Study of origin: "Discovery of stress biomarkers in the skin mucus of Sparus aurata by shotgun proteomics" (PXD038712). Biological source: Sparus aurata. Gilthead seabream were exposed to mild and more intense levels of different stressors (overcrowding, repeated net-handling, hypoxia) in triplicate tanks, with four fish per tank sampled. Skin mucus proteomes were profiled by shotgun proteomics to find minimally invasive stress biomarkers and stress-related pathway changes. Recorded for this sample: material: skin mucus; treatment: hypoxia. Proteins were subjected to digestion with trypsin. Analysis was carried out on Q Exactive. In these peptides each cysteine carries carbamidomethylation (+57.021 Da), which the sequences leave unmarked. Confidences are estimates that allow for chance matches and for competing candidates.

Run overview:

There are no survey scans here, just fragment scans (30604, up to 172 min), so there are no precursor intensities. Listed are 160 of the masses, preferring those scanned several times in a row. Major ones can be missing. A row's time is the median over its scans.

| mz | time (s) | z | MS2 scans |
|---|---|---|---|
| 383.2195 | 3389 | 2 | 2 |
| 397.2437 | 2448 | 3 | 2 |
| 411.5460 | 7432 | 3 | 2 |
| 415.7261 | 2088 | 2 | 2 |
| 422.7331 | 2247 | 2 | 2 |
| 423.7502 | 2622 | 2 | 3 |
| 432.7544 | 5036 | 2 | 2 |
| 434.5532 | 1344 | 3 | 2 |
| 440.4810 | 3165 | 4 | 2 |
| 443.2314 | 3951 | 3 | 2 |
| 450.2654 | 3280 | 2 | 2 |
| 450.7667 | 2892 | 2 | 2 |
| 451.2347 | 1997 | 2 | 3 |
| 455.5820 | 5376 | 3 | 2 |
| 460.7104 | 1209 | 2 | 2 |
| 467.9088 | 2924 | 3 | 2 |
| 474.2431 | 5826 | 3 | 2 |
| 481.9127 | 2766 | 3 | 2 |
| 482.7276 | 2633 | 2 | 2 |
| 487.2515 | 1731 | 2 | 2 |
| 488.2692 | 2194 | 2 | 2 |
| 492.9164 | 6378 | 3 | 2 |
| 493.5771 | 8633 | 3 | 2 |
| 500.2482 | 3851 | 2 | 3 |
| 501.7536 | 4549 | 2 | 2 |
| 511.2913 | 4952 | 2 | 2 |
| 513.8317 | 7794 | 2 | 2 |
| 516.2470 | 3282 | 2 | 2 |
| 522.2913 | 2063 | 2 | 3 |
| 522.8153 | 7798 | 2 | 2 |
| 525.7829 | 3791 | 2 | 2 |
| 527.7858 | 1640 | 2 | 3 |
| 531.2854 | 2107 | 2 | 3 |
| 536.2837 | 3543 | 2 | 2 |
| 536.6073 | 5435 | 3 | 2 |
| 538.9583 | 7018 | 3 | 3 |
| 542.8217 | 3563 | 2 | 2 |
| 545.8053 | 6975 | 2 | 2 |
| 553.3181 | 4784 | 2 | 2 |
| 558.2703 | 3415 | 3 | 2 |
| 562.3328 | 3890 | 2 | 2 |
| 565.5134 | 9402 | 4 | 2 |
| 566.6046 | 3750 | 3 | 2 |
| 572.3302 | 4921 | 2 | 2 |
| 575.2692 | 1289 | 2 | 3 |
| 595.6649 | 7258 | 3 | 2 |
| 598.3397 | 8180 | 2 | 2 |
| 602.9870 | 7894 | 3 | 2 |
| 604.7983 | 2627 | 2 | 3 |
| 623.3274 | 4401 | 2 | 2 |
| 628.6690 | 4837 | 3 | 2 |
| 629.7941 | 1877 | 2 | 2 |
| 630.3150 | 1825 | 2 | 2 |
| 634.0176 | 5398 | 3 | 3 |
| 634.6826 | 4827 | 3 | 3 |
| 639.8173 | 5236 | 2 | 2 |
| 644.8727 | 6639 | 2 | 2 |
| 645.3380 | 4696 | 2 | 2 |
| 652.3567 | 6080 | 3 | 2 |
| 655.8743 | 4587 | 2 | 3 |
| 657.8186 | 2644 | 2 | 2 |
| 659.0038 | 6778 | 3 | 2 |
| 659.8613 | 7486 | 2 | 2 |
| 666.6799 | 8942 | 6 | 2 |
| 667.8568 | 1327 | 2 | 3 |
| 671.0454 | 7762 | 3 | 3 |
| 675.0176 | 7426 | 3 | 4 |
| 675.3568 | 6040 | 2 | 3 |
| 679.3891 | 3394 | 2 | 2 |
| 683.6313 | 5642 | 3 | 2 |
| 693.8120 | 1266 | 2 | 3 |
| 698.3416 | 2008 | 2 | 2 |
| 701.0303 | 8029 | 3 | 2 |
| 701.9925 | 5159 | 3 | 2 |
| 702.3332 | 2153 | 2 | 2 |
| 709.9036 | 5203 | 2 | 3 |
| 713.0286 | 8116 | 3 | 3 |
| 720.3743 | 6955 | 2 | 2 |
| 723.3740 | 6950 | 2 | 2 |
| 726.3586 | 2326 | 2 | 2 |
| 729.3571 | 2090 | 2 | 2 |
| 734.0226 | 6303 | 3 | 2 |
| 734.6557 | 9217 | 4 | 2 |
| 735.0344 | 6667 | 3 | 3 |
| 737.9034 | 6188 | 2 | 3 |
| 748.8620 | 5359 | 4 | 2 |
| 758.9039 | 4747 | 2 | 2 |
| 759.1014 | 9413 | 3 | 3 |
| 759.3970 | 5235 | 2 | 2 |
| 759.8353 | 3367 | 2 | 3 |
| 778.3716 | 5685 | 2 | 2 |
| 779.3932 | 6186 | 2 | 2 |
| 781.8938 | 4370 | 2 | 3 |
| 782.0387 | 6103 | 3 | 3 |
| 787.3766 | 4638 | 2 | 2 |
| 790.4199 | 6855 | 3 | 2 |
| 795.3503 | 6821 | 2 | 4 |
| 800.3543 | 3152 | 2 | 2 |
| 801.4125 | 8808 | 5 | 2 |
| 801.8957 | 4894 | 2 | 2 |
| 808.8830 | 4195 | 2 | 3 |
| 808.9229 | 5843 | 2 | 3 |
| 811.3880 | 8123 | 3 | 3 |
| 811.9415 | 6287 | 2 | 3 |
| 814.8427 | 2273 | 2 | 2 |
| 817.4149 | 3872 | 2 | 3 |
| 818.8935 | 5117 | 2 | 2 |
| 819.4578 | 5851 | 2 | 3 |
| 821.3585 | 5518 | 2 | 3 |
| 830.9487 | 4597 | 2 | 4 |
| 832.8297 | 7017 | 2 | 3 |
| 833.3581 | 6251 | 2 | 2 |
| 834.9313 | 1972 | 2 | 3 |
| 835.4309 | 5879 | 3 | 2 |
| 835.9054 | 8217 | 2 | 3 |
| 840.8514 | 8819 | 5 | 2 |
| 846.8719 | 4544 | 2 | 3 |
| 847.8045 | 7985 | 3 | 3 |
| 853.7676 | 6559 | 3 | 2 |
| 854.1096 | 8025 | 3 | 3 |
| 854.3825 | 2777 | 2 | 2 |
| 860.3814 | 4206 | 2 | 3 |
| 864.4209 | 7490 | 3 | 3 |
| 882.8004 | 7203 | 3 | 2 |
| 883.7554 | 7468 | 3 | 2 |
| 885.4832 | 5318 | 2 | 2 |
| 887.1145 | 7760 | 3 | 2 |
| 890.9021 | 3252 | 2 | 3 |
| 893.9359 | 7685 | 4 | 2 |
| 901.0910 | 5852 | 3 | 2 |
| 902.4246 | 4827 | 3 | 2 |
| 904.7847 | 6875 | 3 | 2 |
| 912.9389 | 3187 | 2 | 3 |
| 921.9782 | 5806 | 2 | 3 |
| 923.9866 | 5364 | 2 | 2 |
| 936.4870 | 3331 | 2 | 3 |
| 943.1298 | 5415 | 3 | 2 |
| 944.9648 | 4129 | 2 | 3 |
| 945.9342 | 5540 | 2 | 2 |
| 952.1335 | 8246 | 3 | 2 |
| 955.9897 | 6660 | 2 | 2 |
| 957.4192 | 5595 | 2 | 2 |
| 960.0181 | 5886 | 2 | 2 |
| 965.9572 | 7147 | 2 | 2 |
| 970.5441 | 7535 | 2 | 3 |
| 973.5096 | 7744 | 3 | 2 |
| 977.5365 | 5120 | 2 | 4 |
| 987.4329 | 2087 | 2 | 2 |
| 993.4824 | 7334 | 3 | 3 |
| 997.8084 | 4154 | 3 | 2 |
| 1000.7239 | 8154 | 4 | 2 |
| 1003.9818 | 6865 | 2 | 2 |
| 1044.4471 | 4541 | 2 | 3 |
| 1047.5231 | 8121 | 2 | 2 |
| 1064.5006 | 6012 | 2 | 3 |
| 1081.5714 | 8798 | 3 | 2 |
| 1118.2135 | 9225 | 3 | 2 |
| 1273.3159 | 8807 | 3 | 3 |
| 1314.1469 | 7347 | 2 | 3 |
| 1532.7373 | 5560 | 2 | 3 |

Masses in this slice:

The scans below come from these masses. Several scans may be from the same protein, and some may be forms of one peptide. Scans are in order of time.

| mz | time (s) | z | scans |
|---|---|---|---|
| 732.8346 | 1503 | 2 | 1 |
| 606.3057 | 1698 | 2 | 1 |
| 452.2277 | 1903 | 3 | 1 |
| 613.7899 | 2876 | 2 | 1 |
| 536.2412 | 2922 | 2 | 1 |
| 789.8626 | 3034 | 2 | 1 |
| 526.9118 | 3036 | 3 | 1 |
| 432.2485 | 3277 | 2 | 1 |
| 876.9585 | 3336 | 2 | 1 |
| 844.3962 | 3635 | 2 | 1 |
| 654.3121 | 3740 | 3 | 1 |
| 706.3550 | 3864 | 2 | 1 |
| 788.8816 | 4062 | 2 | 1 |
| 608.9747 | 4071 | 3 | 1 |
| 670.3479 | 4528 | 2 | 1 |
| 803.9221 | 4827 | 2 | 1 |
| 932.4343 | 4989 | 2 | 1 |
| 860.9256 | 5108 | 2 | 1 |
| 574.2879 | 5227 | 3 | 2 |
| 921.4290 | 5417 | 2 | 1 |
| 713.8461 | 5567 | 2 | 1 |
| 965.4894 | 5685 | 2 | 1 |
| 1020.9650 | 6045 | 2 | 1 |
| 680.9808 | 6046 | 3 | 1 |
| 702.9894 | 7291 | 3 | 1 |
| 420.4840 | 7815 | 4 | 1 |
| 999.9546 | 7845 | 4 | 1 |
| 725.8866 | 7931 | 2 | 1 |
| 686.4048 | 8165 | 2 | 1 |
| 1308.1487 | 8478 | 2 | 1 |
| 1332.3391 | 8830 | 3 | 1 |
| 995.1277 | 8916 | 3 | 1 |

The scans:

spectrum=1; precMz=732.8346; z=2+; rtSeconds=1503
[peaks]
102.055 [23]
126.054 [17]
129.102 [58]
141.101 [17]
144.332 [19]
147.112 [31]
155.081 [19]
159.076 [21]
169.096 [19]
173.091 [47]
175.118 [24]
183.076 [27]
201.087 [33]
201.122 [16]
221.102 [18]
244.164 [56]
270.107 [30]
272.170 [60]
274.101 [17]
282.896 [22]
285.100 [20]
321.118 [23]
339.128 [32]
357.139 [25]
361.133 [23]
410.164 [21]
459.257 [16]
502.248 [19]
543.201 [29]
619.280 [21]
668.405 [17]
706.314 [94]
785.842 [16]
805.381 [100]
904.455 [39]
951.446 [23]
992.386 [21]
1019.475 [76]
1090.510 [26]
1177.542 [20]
Call: EASSADVVSCSQPK
Chance of being right: 99%
From: TP53-binding protein 1 (TP53BP1, A0A671WCW3)
Explained peaks:
- y1, 147.112
- y2, 244.164
- y4, 459.257
- y5, 619.280
- y6, 706.314
- y7, 805.381
- y8, 904.455
- y9, 1019.475
- y10, 1090.510
- y11, 1177.542
- b2, 201.087
- y1-H2O, 129.102
- b2-H2O, 183.076
- b3-H2O, 270.107
- b4-H2O, 357.139
- b6-H2O, 543.201
- a1, 102.055
- a2, 173.091
- internal AS, 159.076
- internal SAD, 274.101
- internal SSAD, 361.133

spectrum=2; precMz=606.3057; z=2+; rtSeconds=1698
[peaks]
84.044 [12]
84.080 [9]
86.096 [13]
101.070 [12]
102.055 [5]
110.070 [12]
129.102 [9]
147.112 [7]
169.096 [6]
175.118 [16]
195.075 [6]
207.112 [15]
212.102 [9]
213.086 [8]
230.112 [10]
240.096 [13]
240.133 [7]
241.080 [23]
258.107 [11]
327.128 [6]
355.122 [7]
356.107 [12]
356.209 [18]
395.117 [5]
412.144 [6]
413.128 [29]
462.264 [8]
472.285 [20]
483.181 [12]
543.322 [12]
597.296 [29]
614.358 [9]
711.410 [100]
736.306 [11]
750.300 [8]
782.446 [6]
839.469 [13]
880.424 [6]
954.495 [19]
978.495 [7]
Call: QEDGAPAAPISR
Chance of being right: 99%
From: Vasodilator-stimulated phosphoprotein (vaspb, A0A671V2Q8)
Explained peaks:
- y1, 175.118
- y4, 472.285
- y5, 543.322
- y6, 614.358
- y7, 711.410
- y7²⁺, 356.209
- y8, 782.446
- y9, 839.469
- y10, 954.495
- b2, 258.107
- b2-H2O, 240.096
- b2-NH3, 241.080
- b3-H2O, 355.122
- b3-NH3, 356.107
- b4-H2O, 412.144
- b4-NH3, 413.128
- b5-H2O, 483.181
- a1, 101.070
- a2, 230.112
- prec-H2O²⁺, 597.296
- internal AP, 169.096
- internal APA, 240.133
- Imm-E-H2O, 84.044
- Imm-L/I, 86.096
- Imm-E, 102.055

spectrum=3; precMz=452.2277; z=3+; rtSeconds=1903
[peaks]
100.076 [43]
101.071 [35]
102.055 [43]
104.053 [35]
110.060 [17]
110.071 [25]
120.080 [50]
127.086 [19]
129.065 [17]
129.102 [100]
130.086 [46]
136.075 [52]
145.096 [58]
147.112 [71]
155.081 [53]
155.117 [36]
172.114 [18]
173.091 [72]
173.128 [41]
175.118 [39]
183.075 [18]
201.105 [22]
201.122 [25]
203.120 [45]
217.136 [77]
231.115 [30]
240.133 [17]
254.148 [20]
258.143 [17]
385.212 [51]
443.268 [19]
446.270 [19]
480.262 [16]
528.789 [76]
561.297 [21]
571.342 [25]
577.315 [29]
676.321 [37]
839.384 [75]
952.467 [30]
Call: ATVMIYDDGNKK
Chance of being right: 99%
From: Vasodilator-stimulated phosphoprotein (vaspb, A0A671V2Q8)
Explained peaks:
- y1, 147.112
- y4, 446.270
- y5, 561.297
- y6, 676.321
- y7, 839.384
- y8, 952.467
- b2, 173.091
- y1-H2O, 129.102
- y1-NH3, 130.086
- b2-H2O, 155.081
- b3-H2O, 254.148
- a2, 145.096
- Imm-M, 104.053
- Imm-Y, 136.075

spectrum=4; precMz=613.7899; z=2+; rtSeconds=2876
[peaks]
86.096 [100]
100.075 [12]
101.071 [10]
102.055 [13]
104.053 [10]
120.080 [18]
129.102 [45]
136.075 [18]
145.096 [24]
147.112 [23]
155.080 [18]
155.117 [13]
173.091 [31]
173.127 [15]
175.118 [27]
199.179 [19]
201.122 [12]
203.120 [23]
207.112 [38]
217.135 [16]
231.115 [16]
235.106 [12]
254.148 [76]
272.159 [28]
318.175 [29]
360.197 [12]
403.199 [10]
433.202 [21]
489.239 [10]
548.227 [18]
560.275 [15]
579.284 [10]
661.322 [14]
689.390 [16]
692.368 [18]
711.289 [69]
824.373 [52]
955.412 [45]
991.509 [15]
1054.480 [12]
Compared with scan 3, this peptide measures about 128.10 Da lighter. The peaks in common include scan 3's b2 and y1. Moved by the same mass: that scan's y4 to 318.175 (y3 here), y5 to 433.202 (y4 here), y6 to 548.227 (y5 here), y7 to 711.289 (y6 here), y8 to 824.373 (y7 here).
Call: ATVMIYDDGNK
Chance of being right: 99%
From: Vasodilator-stimulated phosphoprotein (vaspb, A0A671V2Q8)
Explained peaks:
- y1, 147.112
- y3, 318.175
- y4, 433.202
- y5, 548.227
- y6, 711.289
- y7, 824.373
- y8, 955.412
- y9, 1054.480
- b2, 173.091
- b3, 272.159
- b4, 403.199
- y1-H2O, 129.102
- b2-H2O, 155.080
- b3-H2O, 254.148
- a2, 145.096
- internal TV-CO, 173.127
- internal TV, 201.122
- internal VM-CO, 203.120
- internal VM, 231.115
- Imm-L/I, 86.096
- Imm-M, 104.053
- Imm-Y, 136.075
Further peaks fit a co-eluting peptide: EPDRVLIGGDETAEGQR/3 at m/z 614.63, with y1 175.118, y3 360.197, y4 489.239, y5 560.275, y6 661.322

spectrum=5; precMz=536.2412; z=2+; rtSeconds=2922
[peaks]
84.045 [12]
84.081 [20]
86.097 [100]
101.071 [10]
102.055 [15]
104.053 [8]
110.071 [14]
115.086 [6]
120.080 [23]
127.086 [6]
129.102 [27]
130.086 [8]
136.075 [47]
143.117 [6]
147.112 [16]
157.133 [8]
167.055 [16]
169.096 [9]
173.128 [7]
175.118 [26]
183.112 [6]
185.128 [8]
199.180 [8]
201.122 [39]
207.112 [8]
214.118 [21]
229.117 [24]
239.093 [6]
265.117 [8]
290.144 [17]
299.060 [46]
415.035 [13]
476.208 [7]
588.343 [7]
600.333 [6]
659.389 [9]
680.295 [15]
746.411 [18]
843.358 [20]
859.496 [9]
Call: VEYGFADDR
Chance of being right: 99%
From: UDP-glucose ceramide glucosyltransferase-like 1 (UGGT1, A0A671YMB6)
Explained peaks:
- y1, 175.118
- y2, 290.144
- y4, 476.208
- y6, 680.295
- y7, 843.358
- b2, 229.117
- a2, 201.122
- Imm-E-H2O, 84.045
- Imm-E, 102.055
- Imm-F, 120.080
- Imm-Y, 136.075

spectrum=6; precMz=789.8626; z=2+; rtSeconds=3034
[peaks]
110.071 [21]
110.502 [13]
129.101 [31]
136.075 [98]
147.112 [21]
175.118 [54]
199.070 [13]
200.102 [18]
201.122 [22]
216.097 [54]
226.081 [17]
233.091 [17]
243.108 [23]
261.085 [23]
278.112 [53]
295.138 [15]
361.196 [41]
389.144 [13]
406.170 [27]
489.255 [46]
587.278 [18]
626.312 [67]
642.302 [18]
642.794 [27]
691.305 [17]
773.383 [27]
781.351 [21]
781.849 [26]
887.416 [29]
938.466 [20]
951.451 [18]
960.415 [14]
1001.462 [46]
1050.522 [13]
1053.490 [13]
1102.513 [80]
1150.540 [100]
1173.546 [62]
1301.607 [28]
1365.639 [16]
Call: YNQATNNFHQWR
Chance of being right: 99%
From: Vasodilator-stimulated phosphoprotein (vaspb, A0A671V2Q8)
Explained peaks:
- y1, 175.118
- y2, 361.196
- y3, 489.255
- y4, 626.312
- y5, 773.383
- y6, 887.416
- y7, 1001.462
- y8, 1102.513
- y9, 1173.546
- y9²⁺, 587.278
- y10, 1301.607
- b2, 278.112
- b3, 406.170
- y10-H2O²⁺, 642.302
- y10-NH3²⁺, 642.794
- b2-NH3, 261.085
- b3-NH3, 389.144
- prec-NH3²⁺, 781.351
- internal QA, 200.102
- internal TN, 216.097
- internal NQ, 243.108
- Imm-H, 110.071
- Imm-Y, 136.075
- prec-NH3²⁺+i, 781.849

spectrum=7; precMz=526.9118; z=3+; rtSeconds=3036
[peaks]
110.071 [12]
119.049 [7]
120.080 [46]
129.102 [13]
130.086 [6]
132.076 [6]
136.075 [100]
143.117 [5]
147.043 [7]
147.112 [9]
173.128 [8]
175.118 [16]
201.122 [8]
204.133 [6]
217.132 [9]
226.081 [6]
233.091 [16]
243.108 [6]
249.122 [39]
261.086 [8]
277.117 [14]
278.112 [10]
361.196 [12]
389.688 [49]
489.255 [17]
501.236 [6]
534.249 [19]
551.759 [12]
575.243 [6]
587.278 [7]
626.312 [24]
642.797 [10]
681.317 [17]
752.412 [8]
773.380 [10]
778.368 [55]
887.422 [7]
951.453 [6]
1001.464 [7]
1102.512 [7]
Same neutral mass as scan 6, in a different charge state and at about the same time. The peaks in common include that scan's y2, y3, y4, y5, y6, y7, y8 and y9²⁺.
Call: YNQATNNFHQWR
Chance of being right: 99%
From: Vasodilator-stimulated phosphoprotein (vaspb, A0A671V2Q8)
Explained peaks:
- y1, 175.118
- y2, 361.196
- y3, 489.255
- y4, 626.312
- y5, 773.380
- y6, 887.422
- y7, 1001.464
- y7²⁺, 501.236
- y8, 1102.512
- y8²⁺, 551.759
- y9²⁺, 587.278
- b2, 278.112
- y10-NH3²⁺, 642.797
- b2-NH3, 261.086
- internal NQ, 243.108
- Imm-H, 110.071
- Imm-F, 120.080
- Imm-Y, 136.075

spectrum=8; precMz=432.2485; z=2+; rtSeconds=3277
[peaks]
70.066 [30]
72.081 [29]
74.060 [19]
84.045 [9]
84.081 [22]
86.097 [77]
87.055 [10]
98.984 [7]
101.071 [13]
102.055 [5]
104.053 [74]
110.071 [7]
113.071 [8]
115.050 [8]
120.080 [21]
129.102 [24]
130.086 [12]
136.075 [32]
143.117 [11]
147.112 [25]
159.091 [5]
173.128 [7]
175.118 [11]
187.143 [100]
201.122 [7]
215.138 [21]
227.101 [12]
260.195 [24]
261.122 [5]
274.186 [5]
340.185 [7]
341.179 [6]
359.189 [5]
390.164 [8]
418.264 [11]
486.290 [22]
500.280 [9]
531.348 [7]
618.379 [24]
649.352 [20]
Call: TLYPELK
Chance of being right: 99%
From: UDP-glucose ceramide glucosyltransferase-like 1 (UGGT1, A0A671YMB6)
Explained peaks:
- y1, 147.112
- y2, 260.195
- y4, 486.290
- y5, 649.352
- b2, 215.138
- y1-H2O, 129.102
- y1-NH3, 130.086
- a1, 74.060
- a2, 187.143
- internal PE, 227.101
- internal YP, 261.122
- internal PEL, 340.185
- internal YPE, 390.164
- Imm-P, 70.066
- Imm-E-H2O, 84.045
- Imm-K-NH3, 84.081
- Imm-L/I, 86.097
- Imm-E, 102.055
- Imm-Y, 136.075

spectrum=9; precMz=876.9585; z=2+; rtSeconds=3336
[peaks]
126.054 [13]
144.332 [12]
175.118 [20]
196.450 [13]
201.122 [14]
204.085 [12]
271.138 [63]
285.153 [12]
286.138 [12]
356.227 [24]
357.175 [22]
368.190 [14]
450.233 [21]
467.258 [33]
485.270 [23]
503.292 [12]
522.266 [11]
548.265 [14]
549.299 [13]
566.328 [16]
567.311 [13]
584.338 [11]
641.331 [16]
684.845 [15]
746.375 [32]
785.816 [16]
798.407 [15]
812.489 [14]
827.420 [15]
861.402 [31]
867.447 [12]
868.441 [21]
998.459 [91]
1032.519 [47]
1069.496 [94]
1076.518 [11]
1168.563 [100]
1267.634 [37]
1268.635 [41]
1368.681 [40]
Call: no confident match

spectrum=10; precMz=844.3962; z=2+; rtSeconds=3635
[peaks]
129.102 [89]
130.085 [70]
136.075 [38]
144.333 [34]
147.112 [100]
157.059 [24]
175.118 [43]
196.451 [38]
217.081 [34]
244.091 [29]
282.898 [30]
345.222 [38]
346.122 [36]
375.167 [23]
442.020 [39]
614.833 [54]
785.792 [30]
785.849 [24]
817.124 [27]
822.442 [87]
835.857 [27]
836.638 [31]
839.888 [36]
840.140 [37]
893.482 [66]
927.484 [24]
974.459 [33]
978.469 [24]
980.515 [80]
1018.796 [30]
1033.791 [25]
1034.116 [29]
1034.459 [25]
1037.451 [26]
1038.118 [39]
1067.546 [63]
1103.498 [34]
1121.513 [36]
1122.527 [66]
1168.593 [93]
Call: SSSEETSSAGSSFVGLR
Chance of being right: 90%
From: TP53-binding protein 1 (TP53BP1, A0A671WCW3)
Explained peaks:
- y1, 175.118
- y3, 345.222
- y8, 822.442
- y9, 893.482
- y10, 980.515
- y11, 1067.546
- y12, 1168.593
- b2-H2O, 157.059
- b3-H2O, 244.091
- internal SEE, 346.122

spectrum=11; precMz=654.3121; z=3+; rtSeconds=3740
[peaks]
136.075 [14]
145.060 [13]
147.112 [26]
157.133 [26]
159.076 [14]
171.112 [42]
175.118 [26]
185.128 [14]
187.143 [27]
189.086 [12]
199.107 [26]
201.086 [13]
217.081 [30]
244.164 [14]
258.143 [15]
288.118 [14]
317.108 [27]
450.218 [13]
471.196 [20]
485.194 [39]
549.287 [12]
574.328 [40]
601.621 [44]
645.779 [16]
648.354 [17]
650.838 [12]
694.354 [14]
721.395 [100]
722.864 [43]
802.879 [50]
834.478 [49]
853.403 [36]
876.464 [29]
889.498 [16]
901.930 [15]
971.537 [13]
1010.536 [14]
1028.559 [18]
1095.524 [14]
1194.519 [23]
Call: SAPTCGSGNTGHIFGAATVR
Chance of being right: 99%
From: Eosinophil peroxidase-like (LOC115581872, A0A671V1D3)
Explained peaks:
- y1, 175.118
- y6, 574.328
- y7, 721.395
- y8, 834.478
- y9, 971.537
- y10, 1028.559
- y13²⁺, 650.838
- y14²⁺, 694.354
- y15²⁺, 722.864
- y16²⁺, 802.879
- y17²⁺, 853.403
- y18²⁺, 901.930
- y18³⁺, 601.621
- b2, 159.076
- internal GS, 145.060
- internal PT-CO, 171.112
- internal PT, 199.107

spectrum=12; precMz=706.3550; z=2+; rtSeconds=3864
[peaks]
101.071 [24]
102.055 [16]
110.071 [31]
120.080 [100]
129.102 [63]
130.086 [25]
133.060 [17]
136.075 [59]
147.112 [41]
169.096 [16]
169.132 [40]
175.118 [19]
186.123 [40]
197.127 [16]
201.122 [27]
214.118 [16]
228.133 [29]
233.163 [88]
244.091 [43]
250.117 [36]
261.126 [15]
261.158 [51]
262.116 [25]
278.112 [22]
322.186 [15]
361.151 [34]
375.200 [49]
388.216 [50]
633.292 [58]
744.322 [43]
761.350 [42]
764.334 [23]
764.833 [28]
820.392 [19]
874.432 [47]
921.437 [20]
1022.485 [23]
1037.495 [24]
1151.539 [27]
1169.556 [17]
Call: LFNYIQGNNSNK
Chance of being right: 99%
From: Heme binding protein 2 (HEBP2, A0A671XDL5)
Explained peaks:
- y1, 147.112
- y6, 633.292
- y7, 761.350
- y8, 874.432
- y9, 1037.495
- b2, 261.158
- b3, 375.200
- b10, 1151.539
- y1-H2O, 129.102
- y1-NH3, 130.086
- y7-NH3, 744.322
- a2, 233.163
- internal NY-CO, 250.117
- internal FN, 262.116
- internal NY, 278.112
- Imm-Q, 101.071
- Imm-F, 120.080
- Imm-Y, 136.075

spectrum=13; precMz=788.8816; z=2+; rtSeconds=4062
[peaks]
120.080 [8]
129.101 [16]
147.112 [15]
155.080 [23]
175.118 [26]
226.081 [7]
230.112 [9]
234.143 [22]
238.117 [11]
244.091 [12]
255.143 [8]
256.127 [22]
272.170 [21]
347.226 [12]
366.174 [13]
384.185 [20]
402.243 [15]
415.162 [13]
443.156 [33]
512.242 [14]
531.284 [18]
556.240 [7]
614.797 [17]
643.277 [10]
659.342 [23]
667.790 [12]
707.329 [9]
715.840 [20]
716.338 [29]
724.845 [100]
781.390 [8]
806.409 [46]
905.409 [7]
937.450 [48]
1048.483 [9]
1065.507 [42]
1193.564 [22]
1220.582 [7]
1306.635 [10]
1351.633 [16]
Call: GAPGTQQMFQENIR
Chance of being right: 99%
From: Poly (ADP-ribose) polymerase family, member 12a (PARP12, A0A671YKI1)
Explained peaks:
- y1, 175.118
- y3, 402.243
- y4, 531.284
- y5, 659.342
- y6, 806.409
- y7, 937.450
- y8, 1065.507
- y9, 1193.564
- y11, 1351.633
- y12²⁺, 724.845
- b5, 384.185
- b6, 512.242
- y8-NH3, 1048.483
- y12-H2O²⁺, 715.840
- y12-NH3²⁺, 716.338
- b5-H2O, 366.174
- internal PG, 155.080
- internal EN-H2O, 226.081
- internal TQ, 230.112
- internal PGT-H2O, 238.117
- internal EN, 244.091
- internal PGT, 256.127
- Imm-F, 120.080

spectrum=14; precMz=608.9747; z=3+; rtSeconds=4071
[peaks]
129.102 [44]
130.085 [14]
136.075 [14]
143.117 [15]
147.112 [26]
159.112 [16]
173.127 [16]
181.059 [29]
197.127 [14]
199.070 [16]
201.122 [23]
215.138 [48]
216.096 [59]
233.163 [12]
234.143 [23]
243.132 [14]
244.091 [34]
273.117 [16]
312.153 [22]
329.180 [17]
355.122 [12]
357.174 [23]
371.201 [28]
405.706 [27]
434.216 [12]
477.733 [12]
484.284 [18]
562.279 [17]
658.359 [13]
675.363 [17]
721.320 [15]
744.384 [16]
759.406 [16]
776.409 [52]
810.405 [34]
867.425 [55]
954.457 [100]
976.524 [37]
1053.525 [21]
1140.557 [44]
Call: SQGADLLSVSGPNDLHSK
Chance of being right: 99%
From: Lymphocyte antigen 75 (LY75, A0A671XYD7)
Explained peaks:
- y1, 147.112
- y2, 234.143
- y3, 371.201
- y4, 484.284
- y7, 810.405
- y7²⁺, 405.706
- y8, 867.425
- y8²⁺, 434.216
- y9, 954.457
- y9²⁺, 477.733
- y10, 1053.525
- y11, 1140.557
- b2, 216.096
- b3, 273.117
- y1-H2O, 129.102
- y1-NH3, 130.085
- b2-NH3, 199.070
- internal LS-CO, 173.127
- internal LS, 201.122
- internal GAD, 244.091
- internal GADL, 357.174

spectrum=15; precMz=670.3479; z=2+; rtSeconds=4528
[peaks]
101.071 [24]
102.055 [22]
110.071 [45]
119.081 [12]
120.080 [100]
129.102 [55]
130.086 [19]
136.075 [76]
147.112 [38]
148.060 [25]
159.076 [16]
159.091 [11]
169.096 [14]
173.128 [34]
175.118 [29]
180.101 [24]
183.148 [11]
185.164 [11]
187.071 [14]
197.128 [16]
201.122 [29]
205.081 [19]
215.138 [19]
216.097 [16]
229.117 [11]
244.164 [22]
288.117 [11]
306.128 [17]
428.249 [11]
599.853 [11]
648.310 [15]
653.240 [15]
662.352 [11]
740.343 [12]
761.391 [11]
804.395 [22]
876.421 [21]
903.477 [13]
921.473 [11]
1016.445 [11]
Call: QHLQEVSVLTGE
Chance of being right: 90%
From: Exosome complex component RRP41 (EXOSC4, A0A671XYF9)
Explained peaks:
- y1, 148.060
- y2, 205.081
- y3, 306.128
- b8, 921.473
- y2-H2O, 187.071
- y3-H2O, 288.117
- b7-H2O, 804.395
- b8-H2O, 903.477
- a1, 101.071
- Imm-E, 102.055
- Imm-H, 110.071

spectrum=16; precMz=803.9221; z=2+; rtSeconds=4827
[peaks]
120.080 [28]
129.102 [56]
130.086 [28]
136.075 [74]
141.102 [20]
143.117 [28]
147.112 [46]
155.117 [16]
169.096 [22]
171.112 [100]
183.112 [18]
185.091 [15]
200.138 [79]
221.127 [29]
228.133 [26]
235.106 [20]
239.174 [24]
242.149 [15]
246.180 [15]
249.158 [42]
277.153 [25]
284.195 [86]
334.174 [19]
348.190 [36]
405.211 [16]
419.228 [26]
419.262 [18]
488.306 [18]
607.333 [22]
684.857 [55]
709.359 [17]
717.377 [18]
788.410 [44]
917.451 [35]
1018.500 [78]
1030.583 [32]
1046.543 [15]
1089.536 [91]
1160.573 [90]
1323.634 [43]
Call: VALYAATEANDEIVK
Chance of being right: 99%
From: Acetoacetyl-CoA synthetase (AACS, A0A671VLG2)
Explained peaks:
- y1, 147.112
- y2, 246.180
- y4, 488.306
- y6, 717.377
- y7, 788.410
- y8, 917.451
- y9, 1018.500
- y10, 1089.536
- y11, 1160.573
- y12, 1323.634
- b2, 171.112
- b3, 284.195
- y1-H2O, 129.102
- y1-NH3, 130.086
- a2, 143.117
- internal YA, 235.106
- internal LY-CO, 249.158
- internal LY, 277.153
- internal ALY, 348.190
- internal ALYA, 419.228
- Imm-Y, 136.075

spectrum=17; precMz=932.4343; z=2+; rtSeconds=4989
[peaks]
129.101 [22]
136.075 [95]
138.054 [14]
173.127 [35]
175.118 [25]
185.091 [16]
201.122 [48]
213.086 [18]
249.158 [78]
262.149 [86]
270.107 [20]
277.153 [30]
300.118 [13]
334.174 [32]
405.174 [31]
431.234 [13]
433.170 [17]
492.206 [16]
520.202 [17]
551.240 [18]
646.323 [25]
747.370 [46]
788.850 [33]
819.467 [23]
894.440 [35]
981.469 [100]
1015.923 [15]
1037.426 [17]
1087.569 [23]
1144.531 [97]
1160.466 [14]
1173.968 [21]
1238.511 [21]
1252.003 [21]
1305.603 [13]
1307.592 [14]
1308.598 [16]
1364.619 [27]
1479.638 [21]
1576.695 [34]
Call: SLSPDGYYSFTSQQQR
Chance of being right: 99%
From: 26S proteasome non-ATPase regulatory subunit 8 (PSMD8, A0A671XM59)
Explained peaks:
- y1, 175.118
- y3, 431.234
- y5, 646.323
- y6, 747.370
- y7, 894.440
- y8, 981.469
- y9, 1144.531
- y10, 1307.592
- y11, 1364.619
- y12, 1479.638
- y13, 1576.695
- y13²⁺, 788.850
- b2, 201.122
- a2, 173.127
- internal SP, 185.091
- internal PD, 213.086
- internal PDG, 270.107
- internal SPD, 300.118
- internal PDGY, 433.170
- Imm-Y, 136.075
- y10+i, 1308.598

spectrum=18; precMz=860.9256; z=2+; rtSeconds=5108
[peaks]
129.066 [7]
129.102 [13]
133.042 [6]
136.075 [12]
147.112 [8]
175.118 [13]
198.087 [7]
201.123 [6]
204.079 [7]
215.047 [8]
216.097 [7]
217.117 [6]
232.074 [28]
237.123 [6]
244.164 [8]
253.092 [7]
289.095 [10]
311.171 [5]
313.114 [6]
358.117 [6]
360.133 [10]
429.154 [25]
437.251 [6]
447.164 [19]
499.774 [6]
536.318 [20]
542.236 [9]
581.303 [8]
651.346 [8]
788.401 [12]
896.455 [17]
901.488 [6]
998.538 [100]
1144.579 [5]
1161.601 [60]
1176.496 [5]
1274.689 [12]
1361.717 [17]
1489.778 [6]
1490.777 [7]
Call: ACQSIYPLHDVYVR
Chance of being right: 99%
From: Small ribosomal subunit protein eS1 (RPS3A, A0A671TUS6)
Explained peaks:
- y1, 175.118
- y3, 437.251
- y4, 536.318
- y5, 651.346
- y6, 788.401
- y7, 901.488
- y8, 998.538
- y8²⁺, 499.774
- y9, 1161.601
- y9²⁺, 581.303
- y10, 1274.689
- y11, 1361.717
- y12, 1489.778
- b2, 232.074
- b3, 360.133
- b4, 447.164
- y9-NH3, 1144.579
- b4-H2O, 429.154
- b5-H2O, 542.236
- a2, 204.079
- internal QS-H2O, 198.087
- internal SI, 201.123
- internal QS, 216.097
- internal HD, 253.092
- internal CQ, 289.095
- Imm-C(cam), 133.042
- Imm-Y, 136.075
- y12+i, 1490.777

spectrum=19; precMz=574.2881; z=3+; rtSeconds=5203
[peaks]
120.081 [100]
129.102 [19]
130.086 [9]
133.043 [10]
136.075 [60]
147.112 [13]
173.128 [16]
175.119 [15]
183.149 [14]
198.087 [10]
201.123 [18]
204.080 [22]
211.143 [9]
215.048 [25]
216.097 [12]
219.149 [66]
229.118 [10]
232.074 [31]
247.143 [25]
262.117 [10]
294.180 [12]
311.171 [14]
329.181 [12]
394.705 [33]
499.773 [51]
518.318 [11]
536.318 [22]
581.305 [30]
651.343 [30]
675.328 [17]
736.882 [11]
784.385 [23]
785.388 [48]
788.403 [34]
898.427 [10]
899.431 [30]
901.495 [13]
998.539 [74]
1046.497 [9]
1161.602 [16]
The same neutral mass as scan 18, in a different charge state, but 2 min later. The peaks in common include scan 18's y4, y5, y6, y7, y8, y8²⁺, y9 and y9²⁺.
Call: ACQSIYPLHDVYVR
Chance of being right: 99%
From: Small ribosomal subunit protein eS1 (RPS3A, A0A671TUS6)
Explained peaks:
- y1, 175.119
- y4, 536.318
- y5, 651.343
- y6, 788.403
- y6²⁺, 394.705
- y7, 901.495
- y8, 998.539
- y8²⁺, 499.773
- y9, 1161.602
- y9²⁺, 581.305
- b2, 232.074
- y12-NH3²⁺, 736.882
- a2, 204.080
- internal SI-CO, 173.128
- internal PL-CO, 183.149
- internal QS-H2O, 198.087
- internal SI, 201.123
- internal PL, 211.143
- internal QS, 216.097
- internal QSI-H2O, 311.171
- internal QSI, 329.181
- Imm-C(cam), 133.043
- Imm-Y, 136.075

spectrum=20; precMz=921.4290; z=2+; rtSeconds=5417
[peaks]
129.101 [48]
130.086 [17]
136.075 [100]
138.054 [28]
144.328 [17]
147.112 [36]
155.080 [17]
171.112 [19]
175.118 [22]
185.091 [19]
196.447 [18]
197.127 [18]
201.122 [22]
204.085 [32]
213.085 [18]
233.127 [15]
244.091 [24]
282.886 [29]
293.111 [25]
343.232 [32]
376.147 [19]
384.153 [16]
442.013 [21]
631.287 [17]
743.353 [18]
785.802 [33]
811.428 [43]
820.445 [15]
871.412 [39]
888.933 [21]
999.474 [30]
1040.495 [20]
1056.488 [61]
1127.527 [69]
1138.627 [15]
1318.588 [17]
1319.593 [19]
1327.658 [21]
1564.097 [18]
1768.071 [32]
Call: unassigned
Seems to contain ions of: GYYETVAGGAGAGPGWNGR/2 at m/z 920.43, with y1 175.118, b3 384.153, y7 743.353, y9 871.412, y11 999.474, y13 1127.527, y15 1327.658

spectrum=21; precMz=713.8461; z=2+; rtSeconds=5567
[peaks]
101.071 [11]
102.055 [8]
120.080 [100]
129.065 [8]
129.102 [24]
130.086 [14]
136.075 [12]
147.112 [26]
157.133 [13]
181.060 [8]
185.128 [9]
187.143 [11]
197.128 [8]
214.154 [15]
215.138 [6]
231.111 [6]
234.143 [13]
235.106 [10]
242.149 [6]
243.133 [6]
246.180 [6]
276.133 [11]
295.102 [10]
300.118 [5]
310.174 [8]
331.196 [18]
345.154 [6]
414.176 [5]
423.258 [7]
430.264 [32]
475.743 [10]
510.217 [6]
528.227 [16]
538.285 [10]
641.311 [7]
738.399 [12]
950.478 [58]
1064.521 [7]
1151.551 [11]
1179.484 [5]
Call: GAFSNPDSLDLYK
Chance of being right: 99%
From: Acetoacetyl-CoA synthetase (AACS, A0A671VLG2)
Explained peaks:
- y1, 147.112
- y2, 310.174
- y3, 423.258
- y4, 538.285
- y6, 738.399
- y8, 950.478
- y8²⁺, 475.743
- y9, 1064.521
- y10, 1151.551
- b2, 129.065
- b3, 276.133
- y1-H2O, 129.102
- y1-NH3, 130.086
- b4-H2O, 345.154
- a2, 101.071
- internal FS, 235.106
- internal PDS, 300.118
- internal PDSLD, 528.227
- internal PDSLDL, 641.311
- Imm-F, 120.080
- Imm-Y, 136.075

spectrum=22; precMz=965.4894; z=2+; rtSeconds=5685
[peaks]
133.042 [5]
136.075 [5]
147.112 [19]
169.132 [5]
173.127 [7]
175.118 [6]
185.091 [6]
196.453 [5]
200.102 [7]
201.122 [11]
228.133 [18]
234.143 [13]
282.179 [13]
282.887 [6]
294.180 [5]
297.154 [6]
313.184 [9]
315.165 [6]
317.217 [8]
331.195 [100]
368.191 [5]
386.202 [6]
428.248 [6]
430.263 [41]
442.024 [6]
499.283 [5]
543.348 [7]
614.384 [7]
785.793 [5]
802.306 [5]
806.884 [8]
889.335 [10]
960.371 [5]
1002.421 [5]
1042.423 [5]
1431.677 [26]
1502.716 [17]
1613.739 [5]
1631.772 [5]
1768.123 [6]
Call: LSVQASDEEDELAIVPSK
Chance of being right: 99%
From: ATP-binding cassette sub-family F member 1 (ABCF1, A0A671U290)
Explained peaks:
- y1, 147.112
- y2, 234.143
- y3, 331.195
- y4, 430.263
- y5, 543.348
- y6, 614.384
- y13, 1431.677
- y14, 1502.716
- b2, 201.122
- b4, 428.248
- b5, 499.283
- y3-H2O, 313.184
- y15-NH3, 1613.739
- y15-H2O²⁺, 806.884
- b3-H2O, 282.179
- a2, 173.127
- internal PS, 185.091
- internal QA, 200.102
- internal VQ, 228.133
- internal SVQ-H2O, 297.154
- internal SVQ, 315.165
- internal SVQA, 386.202

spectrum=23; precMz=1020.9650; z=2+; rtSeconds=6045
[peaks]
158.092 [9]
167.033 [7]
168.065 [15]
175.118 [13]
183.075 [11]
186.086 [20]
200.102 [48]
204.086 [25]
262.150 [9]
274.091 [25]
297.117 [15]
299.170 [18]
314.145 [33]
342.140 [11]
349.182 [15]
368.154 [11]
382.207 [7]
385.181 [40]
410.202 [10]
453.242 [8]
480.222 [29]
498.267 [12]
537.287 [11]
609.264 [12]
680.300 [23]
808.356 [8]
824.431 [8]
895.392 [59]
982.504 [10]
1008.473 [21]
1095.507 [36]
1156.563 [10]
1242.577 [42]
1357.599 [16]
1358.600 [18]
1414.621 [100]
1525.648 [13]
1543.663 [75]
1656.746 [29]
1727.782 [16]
Call: AQNALEGDFSISQAEMSSR
Chance of being right: 99%
From: ATP-binding cassette sub-family F member 1 (ABCF1, A0A671U290)
Explained peaks:
- y1, 175.118
- y2, 262.150
- y3, 349.182
- y4, 480.222
- y5, 609.264
- y6, 680.300
- y7, 808.356
- y8, 895.392
- y9, 1008.473
- y10, 1095.507
- y11, 1242.577
- y12, 1357.599
- y13, 1414.621
- y14, 1543.663
- y15, 1656.746
- y16, 1727.782
- b2, 200.102
- b3, 314.145
- b4, 385.181
- b5, 498.267
- y1-NH3, 158.092
- y14-H2O, 1525.648
- b2-NH3, 183.075
- b3-NH3, 297.117
- b4-NH3, 368.154
- internal NA, 186.086
- internal NAL, 299.170
- y12+i, 1358.600

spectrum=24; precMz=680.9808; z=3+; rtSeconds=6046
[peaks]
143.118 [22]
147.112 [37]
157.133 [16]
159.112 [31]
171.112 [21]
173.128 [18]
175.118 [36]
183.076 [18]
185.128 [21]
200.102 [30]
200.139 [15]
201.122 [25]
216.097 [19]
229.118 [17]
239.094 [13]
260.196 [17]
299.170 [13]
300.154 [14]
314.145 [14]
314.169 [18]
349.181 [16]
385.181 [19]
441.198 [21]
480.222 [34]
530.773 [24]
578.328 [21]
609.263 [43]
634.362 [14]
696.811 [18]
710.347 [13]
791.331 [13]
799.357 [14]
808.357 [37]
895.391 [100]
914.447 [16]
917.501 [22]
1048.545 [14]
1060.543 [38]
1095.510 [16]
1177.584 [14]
The same neutral mass as scan 23, in a different charge state and at about the same time. Recurring here: that scan's b4, y1, y3, y4, y5, y7, y8 and y10.
Call: AQNALEGDFSISQAEMSSR
Chance of being right: 99%
From: ATP-binding cassette sub-family F member 1 (ABCF1, A0A671U290)
Explained peaks:
- y1, 175.118
- y3, 349.181
- y4, 480.222
- y5, 609.263
- y7, 808.357
- y8, 895.391
- y10, 1095.510
- b2, 200.102
- b3, 314.145
- b4, 385.181
- b8, 799.357
- y7-NH3, 791.331
- b2-NH3, 183.076
- internal AL-CO, 157.133
- internal SI-CO, 173.128
- internal AL, 185.128
- internal SI, 201.122
- internal SQ, 216.097
- internal NAL, 299.170
- internal LEG, 300.154
- internal ALE, 314.169

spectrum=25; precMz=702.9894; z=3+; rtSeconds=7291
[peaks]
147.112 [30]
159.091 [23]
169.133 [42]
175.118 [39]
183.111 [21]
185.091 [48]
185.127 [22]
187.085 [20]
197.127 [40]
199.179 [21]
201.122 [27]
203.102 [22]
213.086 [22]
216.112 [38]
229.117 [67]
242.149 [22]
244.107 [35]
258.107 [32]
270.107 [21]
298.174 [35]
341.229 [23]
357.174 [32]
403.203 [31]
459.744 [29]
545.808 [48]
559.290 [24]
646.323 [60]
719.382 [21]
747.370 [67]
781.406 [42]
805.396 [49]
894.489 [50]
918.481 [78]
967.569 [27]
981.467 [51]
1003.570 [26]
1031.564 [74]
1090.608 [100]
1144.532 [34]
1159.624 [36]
Compared with scan 17, the neutral mass is about 243.09 Da heavier. The peaks in common include that scan's y1, y5, y6, y8 and y9.
Call: GWSLSPDGYYSFTSQQQR
Chance of being right: 90%
From: 26S proteasome non-ATPase regulatory subunit 8 (PSMD8, A0A671XM59)
Explained peaks:
- y1, 175.118
- y4, 559.290
- y5, 646.323
- y6, 747.370
- y8, 981.467
- y9, 1144.532
- b2, 244.107
- a2, 216.112
- internal PDG, 270.107
- internal LSP, 298.174
- Imm-W, 159.091

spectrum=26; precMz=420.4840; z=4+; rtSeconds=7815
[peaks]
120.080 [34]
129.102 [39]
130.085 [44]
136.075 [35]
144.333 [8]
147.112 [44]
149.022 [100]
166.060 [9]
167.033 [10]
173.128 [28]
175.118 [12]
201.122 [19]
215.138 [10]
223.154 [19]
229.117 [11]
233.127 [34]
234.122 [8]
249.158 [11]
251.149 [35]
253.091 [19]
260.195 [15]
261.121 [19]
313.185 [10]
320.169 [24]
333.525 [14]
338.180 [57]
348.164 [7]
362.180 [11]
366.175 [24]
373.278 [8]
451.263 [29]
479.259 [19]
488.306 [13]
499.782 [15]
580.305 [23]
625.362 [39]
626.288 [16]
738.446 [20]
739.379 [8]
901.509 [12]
Call: SLHIETPYIHDILK
Chance of being right: 99%
From: UDP-glucose ceramide glucosyltransferase-like 1 (UGGT1, A0A671YMB6)
Explained peaks:
- y1, 147.112
- y2, 260.195
- y3, 373.278
- y4, 488.306
- y5, 625.362
- y5²⁺, 313.185
- y6, 738.446
- y7, 901.509
- y8²⁺, 499.782
- y8³⁺, 333.525
- b2, 201.122
- b3, 338.180
- b4, 451.263
- b5, 580.305
- y1-H2O, 129.102
- y1-NH3, 130.085
- b3-H2O, 320.169
- a2, 173.128
- internal LH-CO, 223.154
- internal DI, 229.117
- internal PY-CO, 233.127
- internal LH, 251.149
- internal HD, 253.091
- internal PY, 261.121
- internal IHD, 366.175
- internal IHDI, 479.259
- internal PYIHD, 626.288
- Imm-Y, 136.075

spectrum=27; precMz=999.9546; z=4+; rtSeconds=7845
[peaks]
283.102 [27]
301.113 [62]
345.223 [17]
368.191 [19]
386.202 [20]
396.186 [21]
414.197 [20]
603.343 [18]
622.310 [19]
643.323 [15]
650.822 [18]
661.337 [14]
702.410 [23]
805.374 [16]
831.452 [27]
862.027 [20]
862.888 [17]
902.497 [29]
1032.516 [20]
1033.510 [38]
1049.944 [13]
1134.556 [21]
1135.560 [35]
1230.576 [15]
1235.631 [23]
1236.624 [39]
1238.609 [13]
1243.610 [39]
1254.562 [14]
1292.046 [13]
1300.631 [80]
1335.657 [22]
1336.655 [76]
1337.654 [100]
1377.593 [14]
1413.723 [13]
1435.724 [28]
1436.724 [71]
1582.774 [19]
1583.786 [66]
Call: no reliable match

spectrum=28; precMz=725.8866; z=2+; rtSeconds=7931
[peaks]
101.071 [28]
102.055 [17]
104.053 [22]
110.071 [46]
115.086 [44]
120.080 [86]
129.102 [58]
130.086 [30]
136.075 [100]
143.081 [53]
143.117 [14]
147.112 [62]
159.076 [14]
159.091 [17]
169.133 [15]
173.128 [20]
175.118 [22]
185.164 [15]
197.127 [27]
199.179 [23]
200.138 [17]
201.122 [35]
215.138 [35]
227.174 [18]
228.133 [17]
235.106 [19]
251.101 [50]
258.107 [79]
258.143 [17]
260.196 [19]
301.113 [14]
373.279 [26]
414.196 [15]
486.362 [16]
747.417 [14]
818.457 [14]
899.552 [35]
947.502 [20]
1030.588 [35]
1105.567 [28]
Call: AADYMDNALILIK
Chance of being right: 99%
From: Eosinophil peroxidase-like (LOC115581872, A0A671V1D3)
Explained peaks:
- y1, 147.112
- y2, 260.196
- y3, 373.279
- y4, 486.362
- y8, 899.552
- y9, 1030.588
- b2, 143.081
- b3, 258.107
- y1-H2O, 129.102
- y1-NH3, 130.086
- a2, 115.086
- internal LI-CO, 199.179
- internal LI, 227.174
- internal DNA, 301.113
- internal DNAL, 414.196
- Imm-M, 104.053
- Imm-Y, 136.075

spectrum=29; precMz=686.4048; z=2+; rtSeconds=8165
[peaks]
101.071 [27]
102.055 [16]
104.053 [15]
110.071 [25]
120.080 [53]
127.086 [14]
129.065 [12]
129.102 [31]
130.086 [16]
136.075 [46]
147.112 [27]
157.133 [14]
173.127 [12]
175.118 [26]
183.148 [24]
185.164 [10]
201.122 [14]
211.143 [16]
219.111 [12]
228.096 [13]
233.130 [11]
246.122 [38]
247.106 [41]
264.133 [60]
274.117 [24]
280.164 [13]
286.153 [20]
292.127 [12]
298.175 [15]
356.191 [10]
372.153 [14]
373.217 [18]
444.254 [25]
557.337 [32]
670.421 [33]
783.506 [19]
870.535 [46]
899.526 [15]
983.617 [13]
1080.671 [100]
Call: QYPLSLILAPTR
Chance of being right: 99%
From: RNA helicase (LOC115587515, A0A671TVN7)
Explained peaks:
- y1, 175.118
- y3, 373.217
- y4, 444.254
- y5, 557.337
- y6, 670.421
- y7, 783.506
- y8, 870.535
- y9, 983.617
- y10, 1080.671
- b2, 292.127
- y3-NH3, 356.191
- b2-H2O, 274.117
- b3-NH3, 372.153
- a1, 101.071
- a2, 264.133
- internal LS-CO, 173.127
- internal PL-CO, 183.148
- internal LS, 201.122
- internal PL, 211.143
- internal PLS-H2O, 280.164
- internal PLS, 298.175
- Imm-Y, 136.075

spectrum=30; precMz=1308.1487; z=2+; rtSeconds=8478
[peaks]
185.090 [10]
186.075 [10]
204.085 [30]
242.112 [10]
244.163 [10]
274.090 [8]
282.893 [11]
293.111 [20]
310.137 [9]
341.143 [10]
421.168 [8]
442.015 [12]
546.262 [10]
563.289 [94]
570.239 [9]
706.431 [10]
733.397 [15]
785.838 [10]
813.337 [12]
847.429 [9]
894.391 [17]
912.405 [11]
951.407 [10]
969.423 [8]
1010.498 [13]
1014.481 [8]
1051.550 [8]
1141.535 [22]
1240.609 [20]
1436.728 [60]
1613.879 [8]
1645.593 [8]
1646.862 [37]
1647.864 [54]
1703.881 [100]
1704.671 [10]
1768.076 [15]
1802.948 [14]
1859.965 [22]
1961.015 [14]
Call: AYYEQTGVGPLPVVMYNGIPYQR
Chance of being right: 99%
From: UDP-glucose ceramide glucosyltransferase-like 1 (UGGT1, A0A671YMB6)
Explained peaks:
- y4, 563.289
- y6, 733.397
- y7, 847.429
- y8, 1010.498
- y9, 1141.535
- y10, 1240.609
- y12, 1436.728
- y14, 1646.862
- y15, 1703.881
- y16, 1802.948
- y17, 1859.965
- y18, 1961.015
- b7, 813.337
- b8, 912.405
- b9, 969.423
- y4-NH3, 546.262
- b8-H2O, 894.391
- b9-H2O, 951.407
- internal YE, 293.111
- internal YEQ, 421.168
- y14+i, 1647.864

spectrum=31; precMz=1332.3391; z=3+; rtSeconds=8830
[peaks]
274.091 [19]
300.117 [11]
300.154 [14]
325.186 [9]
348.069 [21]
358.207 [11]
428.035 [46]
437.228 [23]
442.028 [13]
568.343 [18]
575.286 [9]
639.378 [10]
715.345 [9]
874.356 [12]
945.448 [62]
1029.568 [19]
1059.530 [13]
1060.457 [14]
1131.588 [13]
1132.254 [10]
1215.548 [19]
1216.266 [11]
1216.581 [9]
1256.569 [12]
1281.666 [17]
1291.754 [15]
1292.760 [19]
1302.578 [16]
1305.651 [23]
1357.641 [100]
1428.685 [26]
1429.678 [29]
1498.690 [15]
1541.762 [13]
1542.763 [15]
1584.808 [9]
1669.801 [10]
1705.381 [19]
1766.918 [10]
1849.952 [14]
Call: unknown

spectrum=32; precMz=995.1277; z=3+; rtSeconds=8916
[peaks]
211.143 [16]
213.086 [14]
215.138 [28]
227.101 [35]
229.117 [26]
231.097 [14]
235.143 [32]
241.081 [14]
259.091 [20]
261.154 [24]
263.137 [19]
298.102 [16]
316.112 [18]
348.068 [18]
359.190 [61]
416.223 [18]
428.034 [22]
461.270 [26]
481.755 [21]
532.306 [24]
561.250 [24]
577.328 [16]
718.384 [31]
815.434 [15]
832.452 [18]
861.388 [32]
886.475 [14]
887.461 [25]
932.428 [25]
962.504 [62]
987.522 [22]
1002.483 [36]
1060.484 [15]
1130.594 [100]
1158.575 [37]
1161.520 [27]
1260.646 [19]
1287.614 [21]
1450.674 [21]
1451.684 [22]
Call: DIFSEIDLEGDAECELQQTEWLQSK
Chance of being right: 60%
Competing matches: ELPEPLMTFGLYDEWTQASNVSDPDK isolated at M+1, 15%
More than one sequence is compatible with the scan.
From: pre-rRNA processing protein FTSJ3 (FTSJ3, A0A671UWL5), if the peptide is right
Explained peaks for the first candidate:
- y10, 1260.646
- b2, 229.117
- y8-NH3, 1002.483

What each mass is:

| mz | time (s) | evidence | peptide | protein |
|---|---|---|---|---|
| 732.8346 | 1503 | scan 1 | EASSADVVSCSQPK | TP53BP1 |
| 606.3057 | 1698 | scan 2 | QEDGAPAAPISR | vaspb |
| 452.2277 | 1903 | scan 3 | ATVMIYDDGNKK | vaspb |
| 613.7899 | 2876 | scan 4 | ATVMIYDDGNK | vaspb |
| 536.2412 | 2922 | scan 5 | VEYGFADDR | UGGT1 |
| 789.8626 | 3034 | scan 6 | YNQATNNFHQWR | vaspb |
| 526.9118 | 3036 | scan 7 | YNQATNNFHQWR | vaspb |
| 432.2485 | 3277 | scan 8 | TLYPELK | UGGT1 |
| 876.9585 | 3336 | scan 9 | not assigned | - |
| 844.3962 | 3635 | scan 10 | SSSEETSSAGSSFVGLR | TP53BP1 |
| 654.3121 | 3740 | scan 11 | SAPTCGSGNTGHIFGAATVR | Eosinophil peroxidase-like (A0A671V1D3) |
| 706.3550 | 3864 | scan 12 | LFNYIQGNNSNK | HEBP2 |
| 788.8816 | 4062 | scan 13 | GAPGTQQMFQENIR | PARP12 |
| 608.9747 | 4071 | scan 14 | SQGADLLSVSGPNDLHSK | LY75 |
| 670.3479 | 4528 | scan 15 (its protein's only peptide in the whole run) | QHLQEVSVLTGE | EXOSC4 (rests on one peptide) |
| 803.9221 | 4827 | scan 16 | VALYAATEANDEIVK | AACS |
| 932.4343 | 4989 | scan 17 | SLSPDGYYSFTSQQQR | PSMD8 |
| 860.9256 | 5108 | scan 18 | ACQSIYPLHDVYVR | RPS3A |
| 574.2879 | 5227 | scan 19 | ACQSIYPLHDVYVR | RPS3A |
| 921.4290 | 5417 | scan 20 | not assigned | - |
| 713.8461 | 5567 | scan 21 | GAFSNPDSLDLYK | AACS |
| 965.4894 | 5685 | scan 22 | LSVQASDEEDELAIVPSK | ABCF1 |
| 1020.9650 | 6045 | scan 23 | AQNALEGDFSISQAEMSSR | ABCF1 |
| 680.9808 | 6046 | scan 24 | AQNALEGDFSISQAEMSSR | ABCF1 |
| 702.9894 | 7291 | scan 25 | GWSLSPDGYYSFTSQQQR | PSMD8 |
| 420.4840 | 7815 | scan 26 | SLHIETPYIHDILK | UGGT1 |
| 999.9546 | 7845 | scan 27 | not assigned | - |
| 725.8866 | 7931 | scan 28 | AADYMDNALILIK | Eosinophil peroxidase-like (A0A671V1D3) |
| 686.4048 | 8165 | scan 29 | QYPLSLILAPTR | RNA helicase (A0A671TVN7) |
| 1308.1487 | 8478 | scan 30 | AYYEQTGVGPLPVVMYNGIPYQR | UGGT1 |
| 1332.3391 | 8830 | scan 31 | not assigned | - |
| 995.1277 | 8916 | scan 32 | DIFSEIDLEGDAECELQQTEWLQSK (uncertain) | FTSJ3, if the peptide is right |

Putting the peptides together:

- Scans 1 and 10: 2 peptides of TP53-binding protein 1 (TP53BP1, A0A671WCW3). These scans cover residues 546-559 and 1245-1261 of its 1720 residues.
- Scans 2, 3, 4, 6 and 7: 4 peptides of Vasodilator-stimulated phosphoprotein (vaspb, A0A671V2Q8). These scans cover residues 11-22, 72-83 and 268-279 of its 426 residues.
- Scans 5, 8, 26 and 30: 4 peptides of UDP-glucose ceramide glucosyltransferase-like 1 (UGGT1, A0A671YMB6). These scans cover residues 283-289, 417-430, 612-634 and 955-963 of its 1539 residues.
- Scans 11 and 28: 2 peptides of Eosinophil peroxidase-like (LOC115581872, A0A671V1D3). These scans cover residues 123-135 and 325-344 of its 905 residues.
- Scans 16 and 21: 2 peptides of Acetoacetyl-CoA synthetase (AACS, A0A671VLG2). These scans cover residues 116-130 and 656-668 of its 676 residues.
- Scans 17 and 25: 2 peptides of 26S proteasome non-ATPase regulatory subunit 8 (PSMD8, A0A671XM59). These scans cover residues 222-239 of its 265 residues.
- Scans 22, 23 and 24: 2 peptides of ATP-binding cassette sub-family F member 1 (ABCF1, A0A671U290). These scans cover residues 92-109 and 281-299 of its 851 residues.